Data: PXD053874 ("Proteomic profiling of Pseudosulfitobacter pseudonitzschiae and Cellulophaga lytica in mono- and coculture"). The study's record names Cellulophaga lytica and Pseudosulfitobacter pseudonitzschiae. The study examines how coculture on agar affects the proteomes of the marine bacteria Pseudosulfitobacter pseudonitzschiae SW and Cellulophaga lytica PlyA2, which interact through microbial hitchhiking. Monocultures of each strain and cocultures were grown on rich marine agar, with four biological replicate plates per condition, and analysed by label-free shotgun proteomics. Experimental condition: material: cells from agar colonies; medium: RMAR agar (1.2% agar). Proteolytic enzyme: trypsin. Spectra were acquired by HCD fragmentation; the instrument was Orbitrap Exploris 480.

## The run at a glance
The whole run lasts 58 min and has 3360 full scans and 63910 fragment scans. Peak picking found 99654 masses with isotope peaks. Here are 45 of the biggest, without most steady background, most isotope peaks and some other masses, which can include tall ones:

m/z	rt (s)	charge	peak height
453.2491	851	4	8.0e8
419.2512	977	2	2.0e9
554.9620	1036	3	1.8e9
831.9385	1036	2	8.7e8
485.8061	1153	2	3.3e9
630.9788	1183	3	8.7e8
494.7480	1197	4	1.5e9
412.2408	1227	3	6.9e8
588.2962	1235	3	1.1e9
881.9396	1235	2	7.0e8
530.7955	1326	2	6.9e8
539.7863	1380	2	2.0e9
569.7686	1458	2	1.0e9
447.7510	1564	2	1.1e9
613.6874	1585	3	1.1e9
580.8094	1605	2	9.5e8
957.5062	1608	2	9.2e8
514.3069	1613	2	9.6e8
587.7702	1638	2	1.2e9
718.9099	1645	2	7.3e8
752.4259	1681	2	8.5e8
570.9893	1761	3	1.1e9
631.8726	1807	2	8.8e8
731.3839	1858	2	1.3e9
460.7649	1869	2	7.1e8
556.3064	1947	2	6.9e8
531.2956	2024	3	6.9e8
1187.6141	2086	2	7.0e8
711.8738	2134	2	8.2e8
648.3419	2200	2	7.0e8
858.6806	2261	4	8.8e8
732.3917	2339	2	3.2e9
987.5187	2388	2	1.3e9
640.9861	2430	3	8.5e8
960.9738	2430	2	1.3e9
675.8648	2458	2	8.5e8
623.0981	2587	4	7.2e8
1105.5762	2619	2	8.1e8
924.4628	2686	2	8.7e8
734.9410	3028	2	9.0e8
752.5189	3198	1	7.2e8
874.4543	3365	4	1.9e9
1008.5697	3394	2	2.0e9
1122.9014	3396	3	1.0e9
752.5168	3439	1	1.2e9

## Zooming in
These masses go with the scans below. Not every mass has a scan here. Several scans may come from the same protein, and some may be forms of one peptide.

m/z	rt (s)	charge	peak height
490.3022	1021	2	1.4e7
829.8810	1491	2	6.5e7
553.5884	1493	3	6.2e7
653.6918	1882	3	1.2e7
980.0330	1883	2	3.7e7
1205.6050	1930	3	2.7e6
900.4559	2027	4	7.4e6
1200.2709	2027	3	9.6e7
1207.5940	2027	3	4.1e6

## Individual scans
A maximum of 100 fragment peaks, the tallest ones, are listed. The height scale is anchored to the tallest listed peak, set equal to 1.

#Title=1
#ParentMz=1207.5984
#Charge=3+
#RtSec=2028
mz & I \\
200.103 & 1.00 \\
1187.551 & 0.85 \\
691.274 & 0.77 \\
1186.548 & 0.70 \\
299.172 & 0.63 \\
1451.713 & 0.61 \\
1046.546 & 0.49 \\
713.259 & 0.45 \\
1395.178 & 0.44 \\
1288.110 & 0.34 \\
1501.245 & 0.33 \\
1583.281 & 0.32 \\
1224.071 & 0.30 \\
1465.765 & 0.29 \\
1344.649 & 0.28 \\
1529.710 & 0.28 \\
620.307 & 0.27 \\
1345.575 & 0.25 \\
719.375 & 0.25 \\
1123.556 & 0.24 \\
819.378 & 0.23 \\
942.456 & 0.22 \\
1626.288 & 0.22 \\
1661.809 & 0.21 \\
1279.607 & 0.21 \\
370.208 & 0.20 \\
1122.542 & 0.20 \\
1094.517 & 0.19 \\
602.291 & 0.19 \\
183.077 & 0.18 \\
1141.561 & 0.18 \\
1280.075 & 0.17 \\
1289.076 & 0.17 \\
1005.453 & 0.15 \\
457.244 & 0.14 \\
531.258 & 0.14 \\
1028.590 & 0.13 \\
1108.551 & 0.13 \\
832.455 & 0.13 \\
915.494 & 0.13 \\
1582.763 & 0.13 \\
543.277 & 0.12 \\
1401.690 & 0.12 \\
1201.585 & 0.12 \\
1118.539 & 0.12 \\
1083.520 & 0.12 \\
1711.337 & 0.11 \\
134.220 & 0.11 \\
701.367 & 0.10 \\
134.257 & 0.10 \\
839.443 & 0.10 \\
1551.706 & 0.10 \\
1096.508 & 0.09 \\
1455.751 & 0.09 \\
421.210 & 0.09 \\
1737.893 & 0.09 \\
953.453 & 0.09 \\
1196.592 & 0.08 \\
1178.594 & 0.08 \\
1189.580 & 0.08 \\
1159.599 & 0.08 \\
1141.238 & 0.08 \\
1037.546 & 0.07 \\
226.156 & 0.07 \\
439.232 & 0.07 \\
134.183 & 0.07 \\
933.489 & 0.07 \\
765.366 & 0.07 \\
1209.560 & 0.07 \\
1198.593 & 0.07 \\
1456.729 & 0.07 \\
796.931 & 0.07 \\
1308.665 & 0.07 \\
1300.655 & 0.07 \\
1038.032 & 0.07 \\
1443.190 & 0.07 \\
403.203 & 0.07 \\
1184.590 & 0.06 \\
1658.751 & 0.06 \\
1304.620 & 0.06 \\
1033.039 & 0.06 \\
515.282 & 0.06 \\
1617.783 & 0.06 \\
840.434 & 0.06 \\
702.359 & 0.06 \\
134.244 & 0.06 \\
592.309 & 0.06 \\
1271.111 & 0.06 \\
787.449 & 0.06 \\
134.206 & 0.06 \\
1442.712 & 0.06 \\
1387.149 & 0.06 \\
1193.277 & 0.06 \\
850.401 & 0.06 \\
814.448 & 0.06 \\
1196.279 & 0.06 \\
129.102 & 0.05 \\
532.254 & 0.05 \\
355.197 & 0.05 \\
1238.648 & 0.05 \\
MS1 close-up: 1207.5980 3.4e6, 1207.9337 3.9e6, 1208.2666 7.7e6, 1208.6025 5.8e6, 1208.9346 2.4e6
Potential peptides: no peptide assigned

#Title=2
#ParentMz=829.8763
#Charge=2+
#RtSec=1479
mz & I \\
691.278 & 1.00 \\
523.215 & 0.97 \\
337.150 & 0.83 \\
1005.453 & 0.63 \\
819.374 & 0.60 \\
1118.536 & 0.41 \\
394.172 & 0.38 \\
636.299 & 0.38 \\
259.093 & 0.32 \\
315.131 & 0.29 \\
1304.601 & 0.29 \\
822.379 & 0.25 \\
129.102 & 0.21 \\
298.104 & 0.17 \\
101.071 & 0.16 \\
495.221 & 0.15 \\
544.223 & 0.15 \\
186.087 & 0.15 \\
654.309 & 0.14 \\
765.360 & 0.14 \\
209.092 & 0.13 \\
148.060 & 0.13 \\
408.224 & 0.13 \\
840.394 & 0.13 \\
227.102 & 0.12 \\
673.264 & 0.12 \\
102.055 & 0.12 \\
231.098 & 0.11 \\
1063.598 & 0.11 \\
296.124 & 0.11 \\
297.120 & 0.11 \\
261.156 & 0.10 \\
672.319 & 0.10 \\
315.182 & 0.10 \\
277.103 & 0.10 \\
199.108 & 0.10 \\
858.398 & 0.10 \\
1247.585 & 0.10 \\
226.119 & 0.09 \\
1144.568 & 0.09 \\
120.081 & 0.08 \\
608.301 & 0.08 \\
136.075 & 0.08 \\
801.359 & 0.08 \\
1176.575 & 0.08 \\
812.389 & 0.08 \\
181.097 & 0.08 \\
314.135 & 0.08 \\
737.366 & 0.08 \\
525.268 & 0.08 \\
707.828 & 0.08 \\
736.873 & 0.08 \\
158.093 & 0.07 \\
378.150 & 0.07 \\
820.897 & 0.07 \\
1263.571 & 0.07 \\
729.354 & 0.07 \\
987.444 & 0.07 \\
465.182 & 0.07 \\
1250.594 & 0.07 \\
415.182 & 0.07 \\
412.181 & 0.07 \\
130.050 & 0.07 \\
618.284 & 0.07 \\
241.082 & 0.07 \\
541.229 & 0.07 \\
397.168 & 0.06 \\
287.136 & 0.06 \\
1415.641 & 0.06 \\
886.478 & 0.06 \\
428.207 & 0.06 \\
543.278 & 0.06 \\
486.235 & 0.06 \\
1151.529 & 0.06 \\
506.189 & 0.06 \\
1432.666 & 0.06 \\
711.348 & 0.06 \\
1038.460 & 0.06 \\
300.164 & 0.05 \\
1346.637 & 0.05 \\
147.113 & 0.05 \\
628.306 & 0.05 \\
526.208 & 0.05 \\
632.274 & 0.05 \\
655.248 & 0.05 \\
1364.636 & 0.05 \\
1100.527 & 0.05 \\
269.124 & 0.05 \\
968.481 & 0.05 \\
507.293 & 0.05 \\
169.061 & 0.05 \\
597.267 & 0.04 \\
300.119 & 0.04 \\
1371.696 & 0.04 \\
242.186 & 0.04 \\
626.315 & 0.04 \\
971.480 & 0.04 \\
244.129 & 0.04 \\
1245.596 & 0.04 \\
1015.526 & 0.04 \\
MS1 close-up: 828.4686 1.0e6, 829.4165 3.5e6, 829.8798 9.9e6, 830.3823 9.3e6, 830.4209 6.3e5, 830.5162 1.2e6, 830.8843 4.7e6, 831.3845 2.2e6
Potential peptides:
1) EPQGEIWKPESTEE 90%
Fragment assignments: [(101.071, "Q immonium"), (102.055, "a1+"), (130.050, "y1-H2O+"), (148.060, "y1+"), (158.093, "int. QG-CO"), (186.087, "int. QG"), (199.108, "a2+"), (209.092, "b2-H2O+"), (226.119, "int. PQ"), (227.102, "b2+"), (231.098, "int. TE"), (259.093, "y2-H2O+"), (277.103, "y2+"), (296.124, "int. PES-H2O"), (297.120, "int. QGE-H2O"), (314.135, "int. PES"), (315.131, "int. QGE"), (315.182, "int. WK"), (337.150, "b3-H2O+"), (378.150, "y3+"), (394.172, "b4-H2O+"), (412.181, "b4+"), (415.182, "int. PEST"), (465.182, "y4+"), (486.235, "int. GEIW"), (523.215, "b5-H2O+"), (525.268, "int. PQGEI"), (541.229, "b5+"), (544.223, "int. PESTE"), (626.315, "a6+"), (636.299, "b6-H2O+"), (654.309, "b6+"), (673.264, "y6-H2O+"), (691.278, "y6+"), (707.828, "y12-H2O++"), (711.348, "int. PQGEIW"), (765.360, "y13++"), (801.359, "y7-H2O+"), (812.389, "a7+"), (819.374, "y7+"), (822.379, "b7-H2O+"), (840.394, "b7+"), (968.481, "b8+"), (987.444, "y8-H2O+"), (1005.453, "y8+"), (1100.527, "y9-H2O+"), (1118.536, "y9+"), (1176.575, "b10-H2O+"), (1247.585, "y10+"), (1304.601, "y11+"), (1364.636, "b12-H2O+"), (1415.641, "y12-NH3+"), (1432.666, "y12+")]

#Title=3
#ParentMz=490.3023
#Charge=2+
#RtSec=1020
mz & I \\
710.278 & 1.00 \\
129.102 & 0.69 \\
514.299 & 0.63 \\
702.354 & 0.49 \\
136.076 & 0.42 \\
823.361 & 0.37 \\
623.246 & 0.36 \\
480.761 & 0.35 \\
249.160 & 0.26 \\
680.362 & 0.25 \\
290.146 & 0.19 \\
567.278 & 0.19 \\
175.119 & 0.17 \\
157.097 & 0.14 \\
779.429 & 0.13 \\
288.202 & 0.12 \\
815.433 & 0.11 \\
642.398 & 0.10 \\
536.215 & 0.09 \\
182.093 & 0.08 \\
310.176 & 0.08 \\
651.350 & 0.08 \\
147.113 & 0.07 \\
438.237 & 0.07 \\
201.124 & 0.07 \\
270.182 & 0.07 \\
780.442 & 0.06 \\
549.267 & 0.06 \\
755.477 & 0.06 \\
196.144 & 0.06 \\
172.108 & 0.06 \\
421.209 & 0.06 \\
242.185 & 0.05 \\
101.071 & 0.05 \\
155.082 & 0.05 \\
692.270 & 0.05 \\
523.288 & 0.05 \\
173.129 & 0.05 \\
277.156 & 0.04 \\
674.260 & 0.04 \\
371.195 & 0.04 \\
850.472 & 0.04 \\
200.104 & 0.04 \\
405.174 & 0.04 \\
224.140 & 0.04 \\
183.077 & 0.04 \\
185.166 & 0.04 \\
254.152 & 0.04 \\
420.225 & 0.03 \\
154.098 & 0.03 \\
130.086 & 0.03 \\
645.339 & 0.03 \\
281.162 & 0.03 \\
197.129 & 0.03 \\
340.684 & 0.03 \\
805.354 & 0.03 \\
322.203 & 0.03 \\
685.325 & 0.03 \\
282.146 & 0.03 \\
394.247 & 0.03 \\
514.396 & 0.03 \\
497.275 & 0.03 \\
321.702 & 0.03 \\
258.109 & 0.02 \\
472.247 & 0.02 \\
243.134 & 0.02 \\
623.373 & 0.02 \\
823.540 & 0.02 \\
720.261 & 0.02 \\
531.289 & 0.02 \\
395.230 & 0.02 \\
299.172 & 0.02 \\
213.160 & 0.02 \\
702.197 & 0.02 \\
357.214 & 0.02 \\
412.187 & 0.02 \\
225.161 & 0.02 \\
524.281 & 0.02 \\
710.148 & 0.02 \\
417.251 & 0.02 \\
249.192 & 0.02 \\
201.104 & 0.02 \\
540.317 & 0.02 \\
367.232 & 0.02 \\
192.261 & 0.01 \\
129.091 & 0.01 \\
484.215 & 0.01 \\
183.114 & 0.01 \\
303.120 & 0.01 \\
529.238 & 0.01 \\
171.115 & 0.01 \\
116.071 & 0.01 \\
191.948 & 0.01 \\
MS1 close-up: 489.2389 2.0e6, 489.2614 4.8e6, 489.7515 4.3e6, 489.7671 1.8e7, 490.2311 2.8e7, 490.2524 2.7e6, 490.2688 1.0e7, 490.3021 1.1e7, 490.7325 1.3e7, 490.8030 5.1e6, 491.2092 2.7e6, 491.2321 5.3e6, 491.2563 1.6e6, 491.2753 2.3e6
Potential peptides:
1) [Gln->pyro-Glu]-QILKPLER 90%
Fragment assignments: [(101.071, "Q immonium"), (175.119, "y1+"), (197.129, "a2+"), (321.702, "y5++"), (417.251, "y3+"), (497.275, "y4-NH3+"), (514.299, "y4+"), (642.398, "y5+"), (755.477, "y6+")]
Looks chimeric with: QAVLEQYK, 2+, precursor 489.77. Ions: y1+ 147.113, b2+ 200.104, b3+ 299.172, y2+ 310.176, y3+ 438.237, y4+ 567.278, y5+ 680.362, y6+ 779.429, y7+ 850.472

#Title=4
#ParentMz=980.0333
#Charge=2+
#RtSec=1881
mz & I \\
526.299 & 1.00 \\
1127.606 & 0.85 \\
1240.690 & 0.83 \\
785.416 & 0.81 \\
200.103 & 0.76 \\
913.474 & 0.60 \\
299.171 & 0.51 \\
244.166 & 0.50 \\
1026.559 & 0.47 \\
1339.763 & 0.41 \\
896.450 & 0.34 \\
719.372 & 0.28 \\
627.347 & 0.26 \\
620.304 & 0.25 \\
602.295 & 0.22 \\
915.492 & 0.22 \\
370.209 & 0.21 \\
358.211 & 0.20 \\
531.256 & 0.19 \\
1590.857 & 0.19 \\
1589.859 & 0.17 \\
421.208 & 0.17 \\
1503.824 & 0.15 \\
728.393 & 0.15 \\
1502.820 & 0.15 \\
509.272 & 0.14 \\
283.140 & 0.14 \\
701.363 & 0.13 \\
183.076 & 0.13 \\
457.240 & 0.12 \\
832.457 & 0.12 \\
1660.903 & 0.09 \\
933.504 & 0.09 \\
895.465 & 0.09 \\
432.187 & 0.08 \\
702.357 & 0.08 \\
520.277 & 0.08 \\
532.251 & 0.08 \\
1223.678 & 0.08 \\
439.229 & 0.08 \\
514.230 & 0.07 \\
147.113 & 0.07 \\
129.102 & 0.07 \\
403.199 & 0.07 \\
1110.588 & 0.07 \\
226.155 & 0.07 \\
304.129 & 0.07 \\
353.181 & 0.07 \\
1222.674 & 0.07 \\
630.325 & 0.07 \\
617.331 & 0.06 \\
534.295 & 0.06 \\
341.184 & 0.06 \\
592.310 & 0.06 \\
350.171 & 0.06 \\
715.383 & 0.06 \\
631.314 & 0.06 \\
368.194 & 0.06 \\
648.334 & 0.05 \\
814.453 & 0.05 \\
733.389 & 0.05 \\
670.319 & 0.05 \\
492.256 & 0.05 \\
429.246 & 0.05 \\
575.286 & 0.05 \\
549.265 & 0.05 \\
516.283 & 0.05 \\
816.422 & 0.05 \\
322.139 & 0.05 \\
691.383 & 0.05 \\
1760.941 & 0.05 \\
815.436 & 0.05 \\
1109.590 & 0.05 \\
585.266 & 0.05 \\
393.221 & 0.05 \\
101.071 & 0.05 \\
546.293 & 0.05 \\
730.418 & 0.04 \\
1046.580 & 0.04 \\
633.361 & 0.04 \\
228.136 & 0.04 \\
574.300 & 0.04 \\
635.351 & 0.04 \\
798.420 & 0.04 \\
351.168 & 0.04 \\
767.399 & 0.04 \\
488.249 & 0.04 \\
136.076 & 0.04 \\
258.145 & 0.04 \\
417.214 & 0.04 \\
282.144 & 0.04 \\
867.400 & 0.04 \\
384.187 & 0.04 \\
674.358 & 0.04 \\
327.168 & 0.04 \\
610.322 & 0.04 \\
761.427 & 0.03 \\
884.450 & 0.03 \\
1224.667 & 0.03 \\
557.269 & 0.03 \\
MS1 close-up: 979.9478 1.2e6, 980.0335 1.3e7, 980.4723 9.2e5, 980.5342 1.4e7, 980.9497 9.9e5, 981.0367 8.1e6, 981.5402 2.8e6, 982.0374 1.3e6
Potential peptides:
1) AQVASYVLTLQGTTPANPK 99%
Fragment assignments: [(101.071, "Q immonium"), (129.102, "y1-H2O+"), (136.076, "Y immonium"), (147.113, "y1+"), (183.076, "b2-NH3+"), (200.103, "b2+"), (226.155, "y2-H2O+"), (228.136, "int. QV"), (244.166, "y2+"), (258.145, "int. VAS"), (282.144, "b3-NH3+"), (283.140, "int. PAN"), (299.171, "b3+"), (304.129, "int. ASY-H2O"), (322.139, "int. ASY"), (341.184, "y3-NH3+"), (350.171, "int. SYV"), (353.181, "b4-NH3+"), (358.211, "y3+"), (370.209, "b4+"), (384.187, "int. TPAN"), (421.208, "int. VASY"), (429.246, "y4+"), (439.229, "b5-H2O+"), (457.240, "b5+"), (509.272, "y5-NH3+"), (526.299, "y5+"), (592.310, "a6+"), (602.295, "b6-H2O+"), (610.322, "y6-NH3+"), (620.304, "b6+"), (627.347, "y6+"), (701.363, "b7-H2O+"), (719.372, "b7+"), (728.393, "y7+"), (767.399, "y8-H2O+"), (785.416, "y8+"), (814.453, "b8-H2O+"), (815.436, "b8-NH3+"), (832.457, "b8+"), (895.465, "y9-H2O+"), (896.450, "y9-NH3+"), (913.474, "y9+"), (915.492, "b9-H2O+"), (933.504, "b9+"), (1026.559, "y10+"), (1046.580, "b10+"), (1109.590, "y11-H2O+"), (1110.588, "y11-NH3+"), (1127.606, "y11+"), (1222.674, "y12-H2O+"), (1223.678, "y12-H2O+ M+1"), (1240.690, "y12+"), (1339.763, "y13+"), (1502.820, "y14+"), (1503.824, "y14+ M+1"), (1589.859, "y15+"), (1590.857, "y15+ M+1"), (1660.903, "y16+")]

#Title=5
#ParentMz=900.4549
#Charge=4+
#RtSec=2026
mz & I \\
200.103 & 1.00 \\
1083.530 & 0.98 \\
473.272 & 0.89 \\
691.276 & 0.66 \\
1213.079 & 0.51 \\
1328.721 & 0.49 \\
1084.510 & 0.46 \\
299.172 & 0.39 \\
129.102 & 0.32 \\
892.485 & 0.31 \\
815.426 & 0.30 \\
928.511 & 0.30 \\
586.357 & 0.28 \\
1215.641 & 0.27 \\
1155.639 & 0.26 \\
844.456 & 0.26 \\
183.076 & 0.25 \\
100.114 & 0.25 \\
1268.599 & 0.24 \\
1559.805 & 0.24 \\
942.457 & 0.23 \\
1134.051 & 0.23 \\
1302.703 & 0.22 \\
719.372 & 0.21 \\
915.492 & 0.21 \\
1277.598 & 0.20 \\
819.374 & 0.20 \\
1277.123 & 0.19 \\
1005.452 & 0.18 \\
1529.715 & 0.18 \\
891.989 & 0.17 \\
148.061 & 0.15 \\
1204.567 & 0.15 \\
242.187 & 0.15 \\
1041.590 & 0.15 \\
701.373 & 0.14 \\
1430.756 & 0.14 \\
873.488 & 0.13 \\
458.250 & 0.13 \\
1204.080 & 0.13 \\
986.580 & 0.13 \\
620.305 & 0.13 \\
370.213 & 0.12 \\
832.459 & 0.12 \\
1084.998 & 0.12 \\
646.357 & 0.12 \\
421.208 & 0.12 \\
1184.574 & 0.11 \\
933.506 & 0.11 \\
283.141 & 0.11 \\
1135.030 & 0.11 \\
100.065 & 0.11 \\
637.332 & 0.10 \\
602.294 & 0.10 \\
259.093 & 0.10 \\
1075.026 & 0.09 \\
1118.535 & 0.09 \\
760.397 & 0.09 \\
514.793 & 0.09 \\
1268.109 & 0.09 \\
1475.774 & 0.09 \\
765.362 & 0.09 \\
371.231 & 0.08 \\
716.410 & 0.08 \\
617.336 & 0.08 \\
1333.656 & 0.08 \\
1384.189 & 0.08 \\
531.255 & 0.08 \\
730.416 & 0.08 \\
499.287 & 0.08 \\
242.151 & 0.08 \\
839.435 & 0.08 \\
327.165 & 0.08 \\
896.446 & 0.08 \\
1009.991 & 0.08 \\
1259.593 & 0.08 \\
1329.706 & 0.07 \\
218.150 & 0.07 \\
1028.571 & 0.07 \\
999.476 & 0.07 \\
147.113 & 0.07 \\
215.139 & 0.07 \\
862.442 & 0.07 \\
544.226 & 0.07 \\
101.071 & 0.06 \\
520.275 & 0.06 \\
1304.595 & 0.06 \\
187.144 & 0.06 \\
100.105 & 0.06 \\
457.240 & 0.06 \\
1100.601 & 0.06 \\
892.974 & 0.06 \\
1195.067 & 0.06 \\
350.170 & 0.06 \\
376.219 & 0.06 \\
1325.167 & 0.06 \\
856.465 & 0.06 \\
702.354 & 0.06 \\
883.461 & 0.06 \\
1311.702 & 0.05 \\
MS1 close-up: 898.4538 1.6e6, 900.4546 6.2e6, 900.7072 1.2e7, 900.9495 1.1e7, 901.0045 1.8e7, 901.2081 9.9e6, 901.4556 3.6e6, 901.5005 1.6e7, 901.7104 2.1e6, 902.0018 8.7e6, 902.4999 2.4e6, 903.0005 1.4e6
Relative to scan 4, the neutral mass is about 1639.74 Da heavier. The peaks in common include that scan's b2+, b3+, b4+, b5+, b6+, b7+, b8+ and b9+.
Potential peptides:
1) AQVASYVLTLQGTTPANPKEPQGEIWKPESTEE 99%
Fragment assignments: [(101.071, "Q immonium"), (148.061, "y1+"), (183.076, "b2-NH3+"), (187.144, "int. LT-CO"), (200.103, "b2+"), (215.139, "int. LT"), (242.151, "int. LQ"), (259.093, "y2-H2O+"), (283.141, "int. PAN"), (299.172, "b3+"), (350.170, "int. SYV"), (370.213, "b4+"), (421.208, "int. VASY"), (457.240, "b5+"), (544.226, "int. PESTE"), (602.294, "b6-H2O+"), (620.305, "b6+"), (637.332, "int. PANPKE"), (691.276, "y6+"), (701.373, "b7-H2O+"), (702.354, "b7-NH3+"), (719.372, "b7+"), (765.362, "y13++"), (815.426, "b8-NH3+"), (819.374, "y7+"), (832.459, "b8+"), (915.492, "b9-H2O+"), (933.506, "b9+"), (942.457, "y16++"), (999.476, "y17++"), (1005.452, "y8+"), (1028.571, "b10-H2O+"), (1075.026, "y19-NH3++"), (1083.530, "y19++"), (1118.535, "y9+"), (1134.051, "y20++"), (1184.574, "y21++"), (1204.080, "y22-H2O++"), (1204.567, "y22-NH3++"), (1213.079, "y22++"), (1268.109, "y23-H2O++"), (1268.599, "y23-NH3++"), (1277.123, "y23++"), (1304.595, "y11+"), (1333.656, "y24++"), (1384.189, "y25++"), (1529.715, "y13+")]
Looks chimeric with: LKEQFNLLNDIPSAAK, 2+, precursor 901.00. Ions: y1+ 147.113, y2+ 218.150, b2+ 242.187, b3+ 371.231, y4+ 376.219, y5+ 473.272, b4+ 499.287, y6+ 586.357, b5+ 646.357, b6+ 760.397, b7+ 873.488, y9+ 928.511, y10+ 1041.590, y11+ 1155.639, b10+ 1215.641, y12+ 1302.703, b11+ 1328.721, y14+ 1559.805

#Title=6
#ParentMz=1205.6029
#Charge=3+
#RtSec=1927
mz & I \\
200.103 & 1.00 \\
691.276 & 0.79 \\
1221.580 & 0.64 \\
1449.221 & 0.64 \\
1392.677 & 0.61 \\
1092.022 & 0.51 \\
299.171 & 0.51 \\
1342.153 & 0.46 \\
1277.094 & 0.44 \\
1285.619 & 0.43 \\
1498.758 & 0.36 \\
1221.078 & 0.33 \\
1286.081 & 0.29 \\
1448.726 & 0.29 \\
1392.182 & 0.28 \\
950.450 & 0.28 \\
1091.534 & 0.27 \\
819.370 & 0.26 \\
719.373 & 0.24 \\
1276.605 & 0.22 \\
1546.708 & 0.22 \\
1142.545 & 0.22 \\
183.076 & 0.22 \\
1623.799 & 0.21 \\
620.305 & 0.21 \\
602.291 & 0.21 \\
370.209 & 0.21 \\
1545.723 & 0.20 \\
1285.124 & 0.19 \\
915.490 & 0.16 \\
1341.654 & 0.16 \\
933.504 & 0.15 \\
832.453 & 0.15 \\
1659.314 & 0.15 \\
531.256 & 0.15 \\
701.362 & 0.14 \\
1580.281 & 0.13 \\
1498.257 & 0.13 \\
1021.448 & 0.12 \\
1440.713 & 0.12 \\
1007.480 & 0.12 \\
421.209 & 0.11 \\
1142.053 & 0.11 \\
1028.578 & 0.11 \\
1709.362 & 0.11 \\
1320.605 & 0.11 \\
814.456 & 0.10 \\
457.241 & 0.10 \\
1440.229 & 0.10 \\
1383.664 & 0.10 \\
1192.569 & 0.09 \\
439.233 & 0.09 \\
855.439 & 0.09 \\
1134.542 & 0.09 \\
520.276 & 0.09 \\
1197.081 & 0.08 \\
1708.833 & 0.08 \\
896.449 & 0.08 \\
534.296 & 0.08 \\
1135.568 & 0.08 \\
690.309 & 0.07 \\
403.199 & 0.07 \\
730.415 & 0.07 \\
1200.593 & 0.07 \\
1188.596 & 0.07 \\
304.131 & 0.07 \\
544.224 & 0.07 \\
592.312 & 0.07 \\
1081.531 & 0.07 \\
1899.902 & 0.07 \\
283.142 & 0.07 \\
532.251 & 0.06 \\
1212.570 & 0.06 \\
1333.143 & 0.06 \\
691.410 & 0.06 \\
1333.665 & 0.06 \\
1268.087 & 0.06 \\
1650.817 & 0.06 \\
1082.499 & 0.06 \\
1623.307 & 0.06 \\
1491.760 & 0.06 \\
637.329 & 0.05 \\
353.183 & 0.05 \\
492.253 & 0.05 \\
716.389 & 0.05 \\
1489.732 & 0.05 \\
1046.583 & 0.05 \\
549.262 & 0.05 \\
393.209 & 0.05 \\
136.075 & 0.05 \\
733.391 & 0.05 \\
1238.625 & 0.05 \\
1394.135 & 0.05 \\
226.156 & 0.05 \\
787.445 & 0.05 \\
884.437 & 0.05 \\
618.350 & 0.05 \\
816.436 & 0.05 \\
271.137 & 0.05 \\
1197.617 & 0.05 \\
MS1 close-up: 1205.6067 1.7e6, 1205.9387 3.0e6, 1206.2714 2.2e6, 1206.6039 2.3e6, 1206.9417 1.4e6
Compared with scan 5, this peptide measures about 16.00 Da heavier. Recurring here: that scan's b4+, b5+, b6+, b7+, b8+, b9+, y6+ and y7+. Shifted by that mass, divided by the ion's charge: scan 5's y8+ to 1021.448, y9+ to 1134.542, y11+ to 1320.605, y13+ to 1545.723, y16++ to 950.450.
Potential peptides:
1) AQVASYVLTLQGTTPANPKEPQGEIW[Oxidation]KPESTEE 90%
Fragment assignments: [(136.075, "Y immonium"), (183.076, "b2-NH3+"), (200.103, "b2+"), (226.156, "int. PK"), (283.142, "int. PAN"), (299.171, "b3+"), (353.183, "b4-NH3+"), (370.209, "b4+"), (421.209, "int. VASY"), (439.233, "b5-H2O+"), (457.241, "b5+"), (544.224, "int. PESTE"), (592.312, "a6+"), (602.291, "b6-H2O+"), (620.305, "b6+"), (637.329, "int. PANPKE"), (691.276, "y6+"), (701.362, "b7-H2O+"), (719.373, "b7+"), (814.456, "b8-H2O+"), (819.370, "y7+"), (832.453, "b8+"), (915.490, "b9-H2O+"), (933.504, "b9+"), (950.450, "y16++"), (1007.480, "y17++"), (1021.448, "y8+"), (1028.578, "b10-H2O+"), (1046.583, "b10+"), (1082.499, "y19-H2O++"), (1091.534, "y19++"), (1134.542, "y9+"), (1142.053, "y20++"), (1142.545, "y20++ M+1"), (1192.569, "y21++"), (1212.570, "y22-NH3++"), (1221.078, "y22++"), (1221.580, "y22++ M+1"), (1276.605, "y23-NH3++"), (1285.124, "y23++"), (1285.619, "y23++ M+1"), (1320.605, "y11+"), (1333.143, "y24-NH3++"), (1341.654, "y24++"), (1342.153, "y24++ M+1"), (1383.664, "y25-NH3++"), (1392.182, "y25++"), (1392.677, "y25++ M+1"), (1440.229, "y26-NH3++"), (1448.726, "y26++"), (1449.221, "y26++ M+1"), (1489.732, "y27-NH3++"), (1498.257, "y27++"), (1498.758, "y27++ M+1"), (1545.723, "y13+"), (1623.307, "y29++"), (1623.799, "y29++ M+1"), (1899.902, "y16+")]

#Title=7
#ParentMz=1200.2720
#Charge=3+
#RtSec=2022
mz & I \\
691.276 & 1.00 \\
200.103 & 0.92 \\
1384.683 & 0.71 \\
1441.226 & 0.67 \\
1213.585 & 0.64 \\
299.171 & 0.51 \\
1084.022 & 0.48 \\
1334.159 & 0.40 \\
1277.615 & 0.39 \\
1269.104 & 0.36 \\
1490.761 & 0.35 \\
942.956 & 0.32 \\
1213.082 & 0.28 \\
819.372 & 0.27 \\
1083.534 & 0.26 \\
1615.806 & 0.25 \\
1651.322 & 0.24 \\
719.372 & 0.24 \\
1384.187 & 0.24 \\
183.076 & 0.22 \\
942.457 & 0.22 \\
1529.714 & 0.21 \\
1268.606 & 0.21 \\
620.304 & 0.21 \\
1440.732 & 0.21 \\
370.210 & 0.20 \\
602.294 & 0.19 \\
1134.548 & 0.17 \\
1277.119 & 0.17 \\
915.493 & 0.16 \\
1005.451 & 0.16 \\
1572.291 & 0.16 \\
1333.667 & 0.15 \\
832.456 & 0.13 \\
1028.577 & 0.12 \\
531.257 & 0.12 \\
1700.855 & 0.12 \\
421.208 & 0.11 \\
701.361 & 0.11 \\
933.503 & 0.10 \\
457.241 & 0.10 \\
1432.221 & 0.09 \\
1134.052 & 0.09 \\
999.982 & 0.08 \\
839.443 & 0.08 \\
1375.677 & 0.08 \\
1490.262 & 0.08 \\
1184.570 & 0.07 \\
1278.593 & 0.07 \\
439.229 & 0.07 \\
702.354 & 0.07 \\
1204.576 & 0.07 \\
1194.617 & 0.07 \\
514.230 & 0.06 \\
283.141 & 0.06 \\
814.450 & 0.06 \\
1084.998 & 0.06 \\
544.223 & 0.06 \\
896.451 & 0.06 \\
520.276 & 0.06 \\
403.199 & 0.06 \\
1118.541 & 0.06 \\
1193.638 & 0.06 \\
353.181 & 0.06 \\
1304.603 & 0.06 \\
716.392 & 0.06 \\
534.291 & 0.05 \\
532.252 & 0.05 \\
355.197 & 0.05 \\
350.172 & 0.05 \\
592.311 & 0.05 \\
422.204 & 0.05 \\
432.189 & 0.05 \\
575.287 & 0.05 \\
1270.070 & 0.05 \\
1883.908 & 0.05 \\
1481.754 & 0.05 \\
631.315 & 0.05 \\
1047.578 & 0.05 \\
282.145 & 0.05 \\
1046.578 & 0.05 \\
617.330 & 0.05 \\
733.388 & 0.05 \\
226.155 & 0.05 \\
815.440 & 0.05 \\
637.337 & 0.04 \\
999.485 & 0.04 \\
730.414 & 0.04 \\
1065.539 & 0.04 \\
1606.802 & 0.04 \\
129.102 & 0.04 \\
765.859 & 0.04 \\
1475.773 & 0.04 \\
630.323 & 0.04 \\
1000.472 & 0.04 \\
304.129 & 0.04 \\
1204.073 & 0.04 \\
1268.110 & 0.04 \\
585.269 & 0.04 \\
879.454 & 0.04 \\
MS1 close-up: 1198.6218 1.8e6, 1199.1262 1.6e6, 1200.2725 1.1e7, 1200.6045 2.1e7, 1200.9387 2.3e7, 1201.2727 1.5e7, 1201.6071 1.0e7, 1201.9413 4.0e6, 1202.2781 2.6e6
The same neutral mass as scan 5, in a different charge state and at about the same time. The peaks in common include scan 5's y17++, y19++, y20++, y21++, y22++, y23++, y24++ and y25++.
Potential peptides:
1) AQVASYVLTLQGTTPANPKEPQGEIWKPESTEE 99%
Fragment assignments: [(183.076, "b2-NH3+"), (200.103, "b2+"), (226.155, "int. PK"), (282.145, "b3-NH3+"), (283.141, "int. PAN"), (299.171, "b3+"), (350.172, "int. SYV"), (353.181, "b4-NH3+"), (355.197, "int. PKE"), (370.210, "b4+"), (421.208, "int. VASY"), (439.229, "b5-H2O+"), (457.241, "b5+"), (544.223, "int. PESTE"), (592.311, "a6+"), (602.294, "b6-H2O+"), (620.304, "b6+"), (691.276, "y6+"), (701.361, "b7-H2O+"), (702.354, "b7-NH3+"), (719.372, "b7+"), (814.450, "b8-H2O+"), (815.440, "b8-NH3+"), (819.372, "y7+"), (832.456, "b8+"), (915.493, "b9-H2O+"), (933.503, "b9+"), (942.457, "y16++"), (942.956, "y16++ M+1"), (999.485, "y17++"), (999.982, "y17++ M+1"), (1005.451, "y8+"), (1028.577, "b10-H2O+"), (1046.578, "b10+"), (1047.578, "b10+ M+1"), (1083.534, "y19++"), (1118.541, "y9+"), (1134.052, "y20++"), (1134.548, "y20++ M+1"), (1184.570, "y21++"), (1204.073, "y22-H2O++"), (1204.576, "y22-NH3++"), (1213.082, "y22++"), (1213.585, "y22++ M+1"), (1268.110, "y23-H2O++"), (1268.606, "y23-NH3++"), (1269.104, "y23-NH3++ M+1"), (1277.119, "y23++"), (1277.615, "y23++ M+1"), (1304.603, "y11+"), (1333.667, "y24++"), (1334.159, "y24++ M+1"), (1375.677, "y25-NH3++"), (1384.187, "y25++"), (1384.683, "y25++ M+1"), (1432.221, "y26-NH3++"), (1440.732, "y26++"), (1441.226, "y26++ M+1"), (1481.754, "y27-NH3++"), (1490.262, "y27++"), (1529.714, "y13+"), (1606.802, "y29-NH3++"), (1883.908, "y16+")]

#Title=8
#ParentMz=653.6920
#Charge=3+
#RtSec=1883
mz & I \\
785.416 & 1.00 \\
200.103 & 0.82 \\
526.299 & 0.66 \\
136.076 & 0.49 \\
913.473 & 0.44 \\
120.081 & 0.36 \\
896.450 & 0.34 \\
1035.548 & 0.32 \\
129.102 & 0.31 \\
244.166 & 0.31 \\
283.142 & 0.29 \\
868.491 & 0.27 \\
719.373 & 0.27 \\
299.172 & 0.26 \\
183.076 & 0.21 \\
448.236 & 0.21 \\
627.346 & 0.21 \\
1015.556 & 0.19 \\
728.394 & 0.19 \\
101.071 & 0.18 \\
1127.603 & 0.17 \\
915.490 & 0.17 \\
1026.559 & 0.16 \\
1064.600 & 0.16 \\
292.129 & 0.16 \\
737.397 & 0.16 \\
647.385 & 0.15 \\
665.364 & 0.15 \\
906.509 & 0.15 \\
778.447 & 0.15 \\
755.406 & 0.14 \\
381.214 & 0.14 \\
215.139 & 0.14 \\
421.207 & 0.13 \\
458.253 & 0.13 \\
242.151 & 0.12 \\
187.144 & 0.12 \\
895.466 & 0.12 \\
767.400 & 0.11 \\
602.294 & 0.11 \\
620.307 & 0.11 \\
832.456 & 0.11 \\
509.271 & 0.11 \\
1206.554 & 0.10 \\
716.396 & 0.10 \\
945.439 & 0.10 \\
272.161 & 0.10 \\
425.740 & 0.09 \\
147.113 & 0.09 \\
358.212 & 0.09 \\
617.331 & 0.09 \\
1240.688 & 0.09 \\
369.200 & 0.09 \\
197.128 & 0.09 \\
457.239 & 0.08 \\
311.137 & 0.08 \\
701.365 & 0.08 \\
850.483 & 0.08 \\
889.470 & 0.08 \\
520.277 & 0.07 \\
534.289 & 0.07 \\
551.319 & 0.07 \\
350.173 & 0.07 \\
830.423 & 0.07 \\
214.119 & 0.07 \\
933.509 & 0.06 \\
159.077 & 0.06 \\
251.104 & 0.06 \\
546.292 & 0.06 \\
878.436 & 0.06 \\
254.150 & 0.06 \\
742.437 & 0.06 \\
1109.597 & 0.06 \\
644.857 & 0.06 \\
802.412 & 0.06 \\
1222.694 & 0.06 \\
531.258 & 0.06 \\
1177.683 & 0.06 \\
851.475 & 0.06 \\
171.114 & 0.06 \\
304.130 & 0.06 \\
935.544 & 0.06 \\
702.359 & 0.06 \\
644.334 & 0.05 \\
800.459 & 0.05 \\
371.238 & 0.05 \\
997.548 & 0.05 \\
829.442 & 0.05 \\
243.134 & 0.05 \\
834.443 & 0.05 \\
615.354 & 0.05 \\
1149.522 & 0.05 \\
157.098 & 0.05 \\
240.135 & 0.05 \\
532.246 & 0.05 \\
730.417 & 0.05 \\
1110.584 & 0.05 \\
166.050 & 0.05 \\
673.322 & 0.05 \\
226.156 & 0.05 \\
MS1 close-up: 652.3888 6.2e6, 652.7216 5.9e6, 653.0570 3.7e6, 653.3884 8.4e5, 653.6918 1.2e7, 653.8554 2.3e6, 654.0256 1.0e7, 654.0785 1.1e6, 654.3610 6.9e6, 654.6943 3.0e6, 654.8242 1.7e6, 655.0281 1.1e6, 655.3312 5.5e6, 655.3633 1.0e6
The same neutral mass as scan 4, at another charge and at about the same time. Shared peaks include scan 4's y5+, y6+, y7+, y8+, y9+, y10+, y11+ and y12+.
Potential peptides:
1) AQVASYVLTLQGTTPANPK 99%
Fragment assignments: [(101.071, "Q immonium"), (129.102, "y1-H2O+"), (136.076, "Y immonium"), (147.113, "y1+"), (159.077, "int. AS"), (171.114, "int. VA"), (183.076, "b2-NH3+"), (187.144, "int. LT-CO"), (197.128, "int. LT-H2O"), (200.103, "b2+"), (215.139, "int. LT"), (226.156, "y2-H2O+"), (242.151, "int. LQ"), (244.166, "y2+"), (251.104, "int. SY"), (283.142, "int. PAN"), (299.172, "b3+"), (350.173, "int. SYV"), (358.212, "y3+"), (421.207, "int. VASY"), (448.236, "y9-H2O++"), (457.239, "b5+"), (509.271, "y5-NH3+"), (526.299, "y5+"), (602.294, "b6-H2O+"), (620.307, "b6+"), (627.346, "y6+"), (701.365, "b7-H2O+"), (719.373, "b7+"), (728.394, "y7+"), (767.400, "y8-H2O+"), (785.416, "y8+"), (832.456, "b8+"), (895.466, "y9-H2O+"), (896.450, "y9-NH3+"), (913.473, "y9+"), (915.490, "b9-H2O+"), (933.509, "b9+"), (1026.559, "y10+"), (1109.597, "y11-H2O+"), (1110.584, "y11-NH3+"), (1127.603, "y11+"), (1240.688, "y12+")]

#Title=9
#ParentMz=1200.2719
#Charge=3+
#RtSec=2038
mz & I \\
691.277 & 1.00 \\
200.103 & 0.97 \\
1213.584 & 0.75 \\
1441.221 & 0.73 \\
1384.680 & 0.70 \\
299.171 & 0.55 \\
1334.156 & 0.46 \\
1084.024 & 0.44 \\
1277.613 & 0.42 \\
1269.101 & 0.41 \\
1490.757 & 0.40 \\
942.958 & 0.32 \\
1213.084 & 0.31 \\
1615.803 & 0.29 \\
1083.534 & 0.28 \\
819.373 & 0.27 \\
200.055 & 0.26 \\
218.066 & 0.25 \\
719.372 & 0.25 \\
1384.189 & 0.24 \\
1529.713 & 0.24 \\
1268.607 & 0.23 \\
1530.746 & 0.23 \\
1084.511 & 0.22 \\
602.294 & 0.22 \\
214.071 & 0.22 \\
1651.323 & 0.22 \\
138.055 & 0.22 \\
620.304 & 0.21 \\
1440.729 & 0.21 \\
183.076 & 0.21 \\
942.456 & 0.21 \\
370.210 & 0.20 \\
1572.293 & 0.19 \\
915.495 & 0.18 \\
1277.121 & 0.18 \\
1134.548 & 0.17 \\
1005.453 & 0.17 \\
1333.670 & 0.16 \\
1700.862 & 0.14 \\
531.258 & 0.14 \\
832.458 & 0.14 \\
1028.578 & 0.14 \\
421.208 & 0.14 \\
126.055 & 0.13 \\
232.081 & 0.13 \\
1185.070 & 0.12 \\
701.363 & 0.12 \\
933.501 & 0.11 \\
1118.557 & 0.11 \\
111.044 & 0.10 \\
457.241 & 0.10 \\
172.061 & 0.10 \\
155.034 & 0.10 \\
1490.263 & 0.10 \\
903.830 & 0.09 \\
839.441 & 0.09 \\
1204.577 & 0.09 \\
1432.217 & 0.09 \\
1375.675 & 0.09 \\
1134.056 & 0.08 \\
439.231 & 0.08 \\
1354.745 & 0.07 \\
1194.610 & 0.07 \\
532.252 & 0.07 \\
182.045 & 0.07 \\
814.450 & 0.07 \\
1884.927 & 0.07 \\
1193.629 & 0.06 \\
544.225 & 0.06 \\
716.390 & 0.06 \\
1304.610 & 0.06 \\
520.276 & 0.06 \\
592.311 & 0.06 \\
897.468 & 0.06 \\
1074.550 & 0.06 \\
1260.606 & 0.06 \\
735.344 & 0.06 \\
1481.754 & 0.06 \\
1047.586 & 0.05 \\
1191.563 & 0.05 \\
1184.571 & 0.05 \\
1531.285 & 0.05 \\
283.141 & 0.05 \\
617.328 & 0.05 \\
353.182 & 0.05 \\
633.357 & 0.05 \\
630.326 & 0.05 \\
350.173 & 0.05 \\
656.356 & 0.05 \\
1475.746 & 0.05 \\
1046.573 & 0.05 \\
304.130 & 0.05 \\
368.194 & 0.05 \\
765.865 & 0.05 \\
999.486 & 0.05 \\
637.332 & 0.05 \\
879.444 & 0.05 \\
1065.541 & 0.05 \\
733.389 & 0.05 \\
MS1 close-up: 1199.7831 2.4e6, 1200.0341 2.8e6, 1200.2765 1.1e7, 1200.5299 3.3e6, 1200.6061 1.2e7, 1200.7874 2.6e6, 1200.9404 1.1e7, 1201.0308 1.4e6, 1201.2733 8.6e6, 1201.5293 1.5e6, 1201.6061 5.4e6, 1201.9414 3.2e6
The same precursor as scan 7 and at about the same time. The peaks in common include scan 7's y20++, y21++, y22++, y23++, y24++, y25++, y26++ and y27++.
Potential peptides:
1) AQVASYVLTLQGTTPANPKEPQGEIWKPESTEE 99%
Fragment assignments: [(183.076, "b2-NH3+"), (200.103, "b2+"), (283.141, "int. PAN"), (299.171, "b3+"), (350.173, "int. SYV"), (353.182, "b4-NH3+"), (370.210, "b4+"), (421.208, "int. VASY"), (439.231, "b5-H2O+"), (457.241, "b5+"), (544.225, "int. PESTE"), (592.311, "a6+"), (602.294, "b6-H2O+"), (620.304, "b6+"), (637.332, "int. PANPKE"), (691.277, "y6+"), (701.363, "b7-H2O+"), (719.372, "b7+"), (814.450, "b8-H2O+"), (819.373, "y7+"), (832.458, "b8+"), (915.495, "b9-H2O+"), (933.501, "b9+"), (942.456, "y16++"), (942.958, "y16++ M+1"), (999.486, "y17++"), (1005.453, "y8+"), (1028.578, "b10-H2O+"), (1046.573, "b10+"), (1083.534, "y19++"), (1118.557, "y9+"), (1134.056, "y20++"), (1134.548, "y20++ M+1"), (1184.571, "y21++"), (1185.070, "y21++ M+1"), (1194.610, "p-NH3+++"), (1204.577, "y22-NH3++"), (1213.084, "y22++"), (1213.584, "y22++ M+1"), (1268.607, "y23-NH3++"), (1269.101, "y23-NH3++ M+1"), (1277.121, "y23++"), (1277.613, "y23++ M+1"), (1304.610, "y11+"), (1333.670, "y24++"), (1375.675, "y25-NH3++"), (1384.189, "y25++"), (1384.680, "y25++ M+1"), (1432.217, "y26-NH3++"), (1440.729, "y26++"), (1481.754, "y27-NH3++"), (1490.263, "y27++"), (1529.713, "y13+")]

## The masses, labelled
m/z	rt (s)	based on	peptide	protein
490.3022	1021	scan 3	[Gln->pyro-Glu]-QILKPLER	Cytochrome c class I (F0RE99)
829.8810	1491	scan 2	EPQGEIWKPESTEE	Cytochrome c class I (F0RE99)
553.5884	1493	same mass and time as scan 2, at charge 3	EPQGEIWKPESTEE	Cytochrome c class I (F0RE99)
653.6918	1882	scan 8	AQVASYVLTLQGTTPANPK	Cytochrome c class I (F0RE99)
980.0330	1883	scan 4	AQVASYVLTLQGTTPANPK	Cytochrome c class I (F0RE99)
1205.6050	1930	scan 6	AQVASYVLTLQGTTPANPKEPQGEIW[Oxidation]KPESTEE	Cytochrome c class I (F0RE99)
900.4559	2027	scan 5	AQVASYVLTLQGTTPANPKEPQGEIWKPESTEE	Cytochrome c class I (F0RE99)
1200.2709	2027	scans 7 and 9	AQVASYVLTLQGTTPANPKEPQGEIWKPESTEE	Cytochrome c class I (F0RE99)
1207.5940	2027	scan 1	no label	-

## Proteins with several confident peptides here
- Scans 2, 3, 4, 5, 6, 7, 8 and 9: 4 peptides of Cytochrome c class I (Celly_2052, F0RE99). These scans cover residues 255-295 of its 295 residues.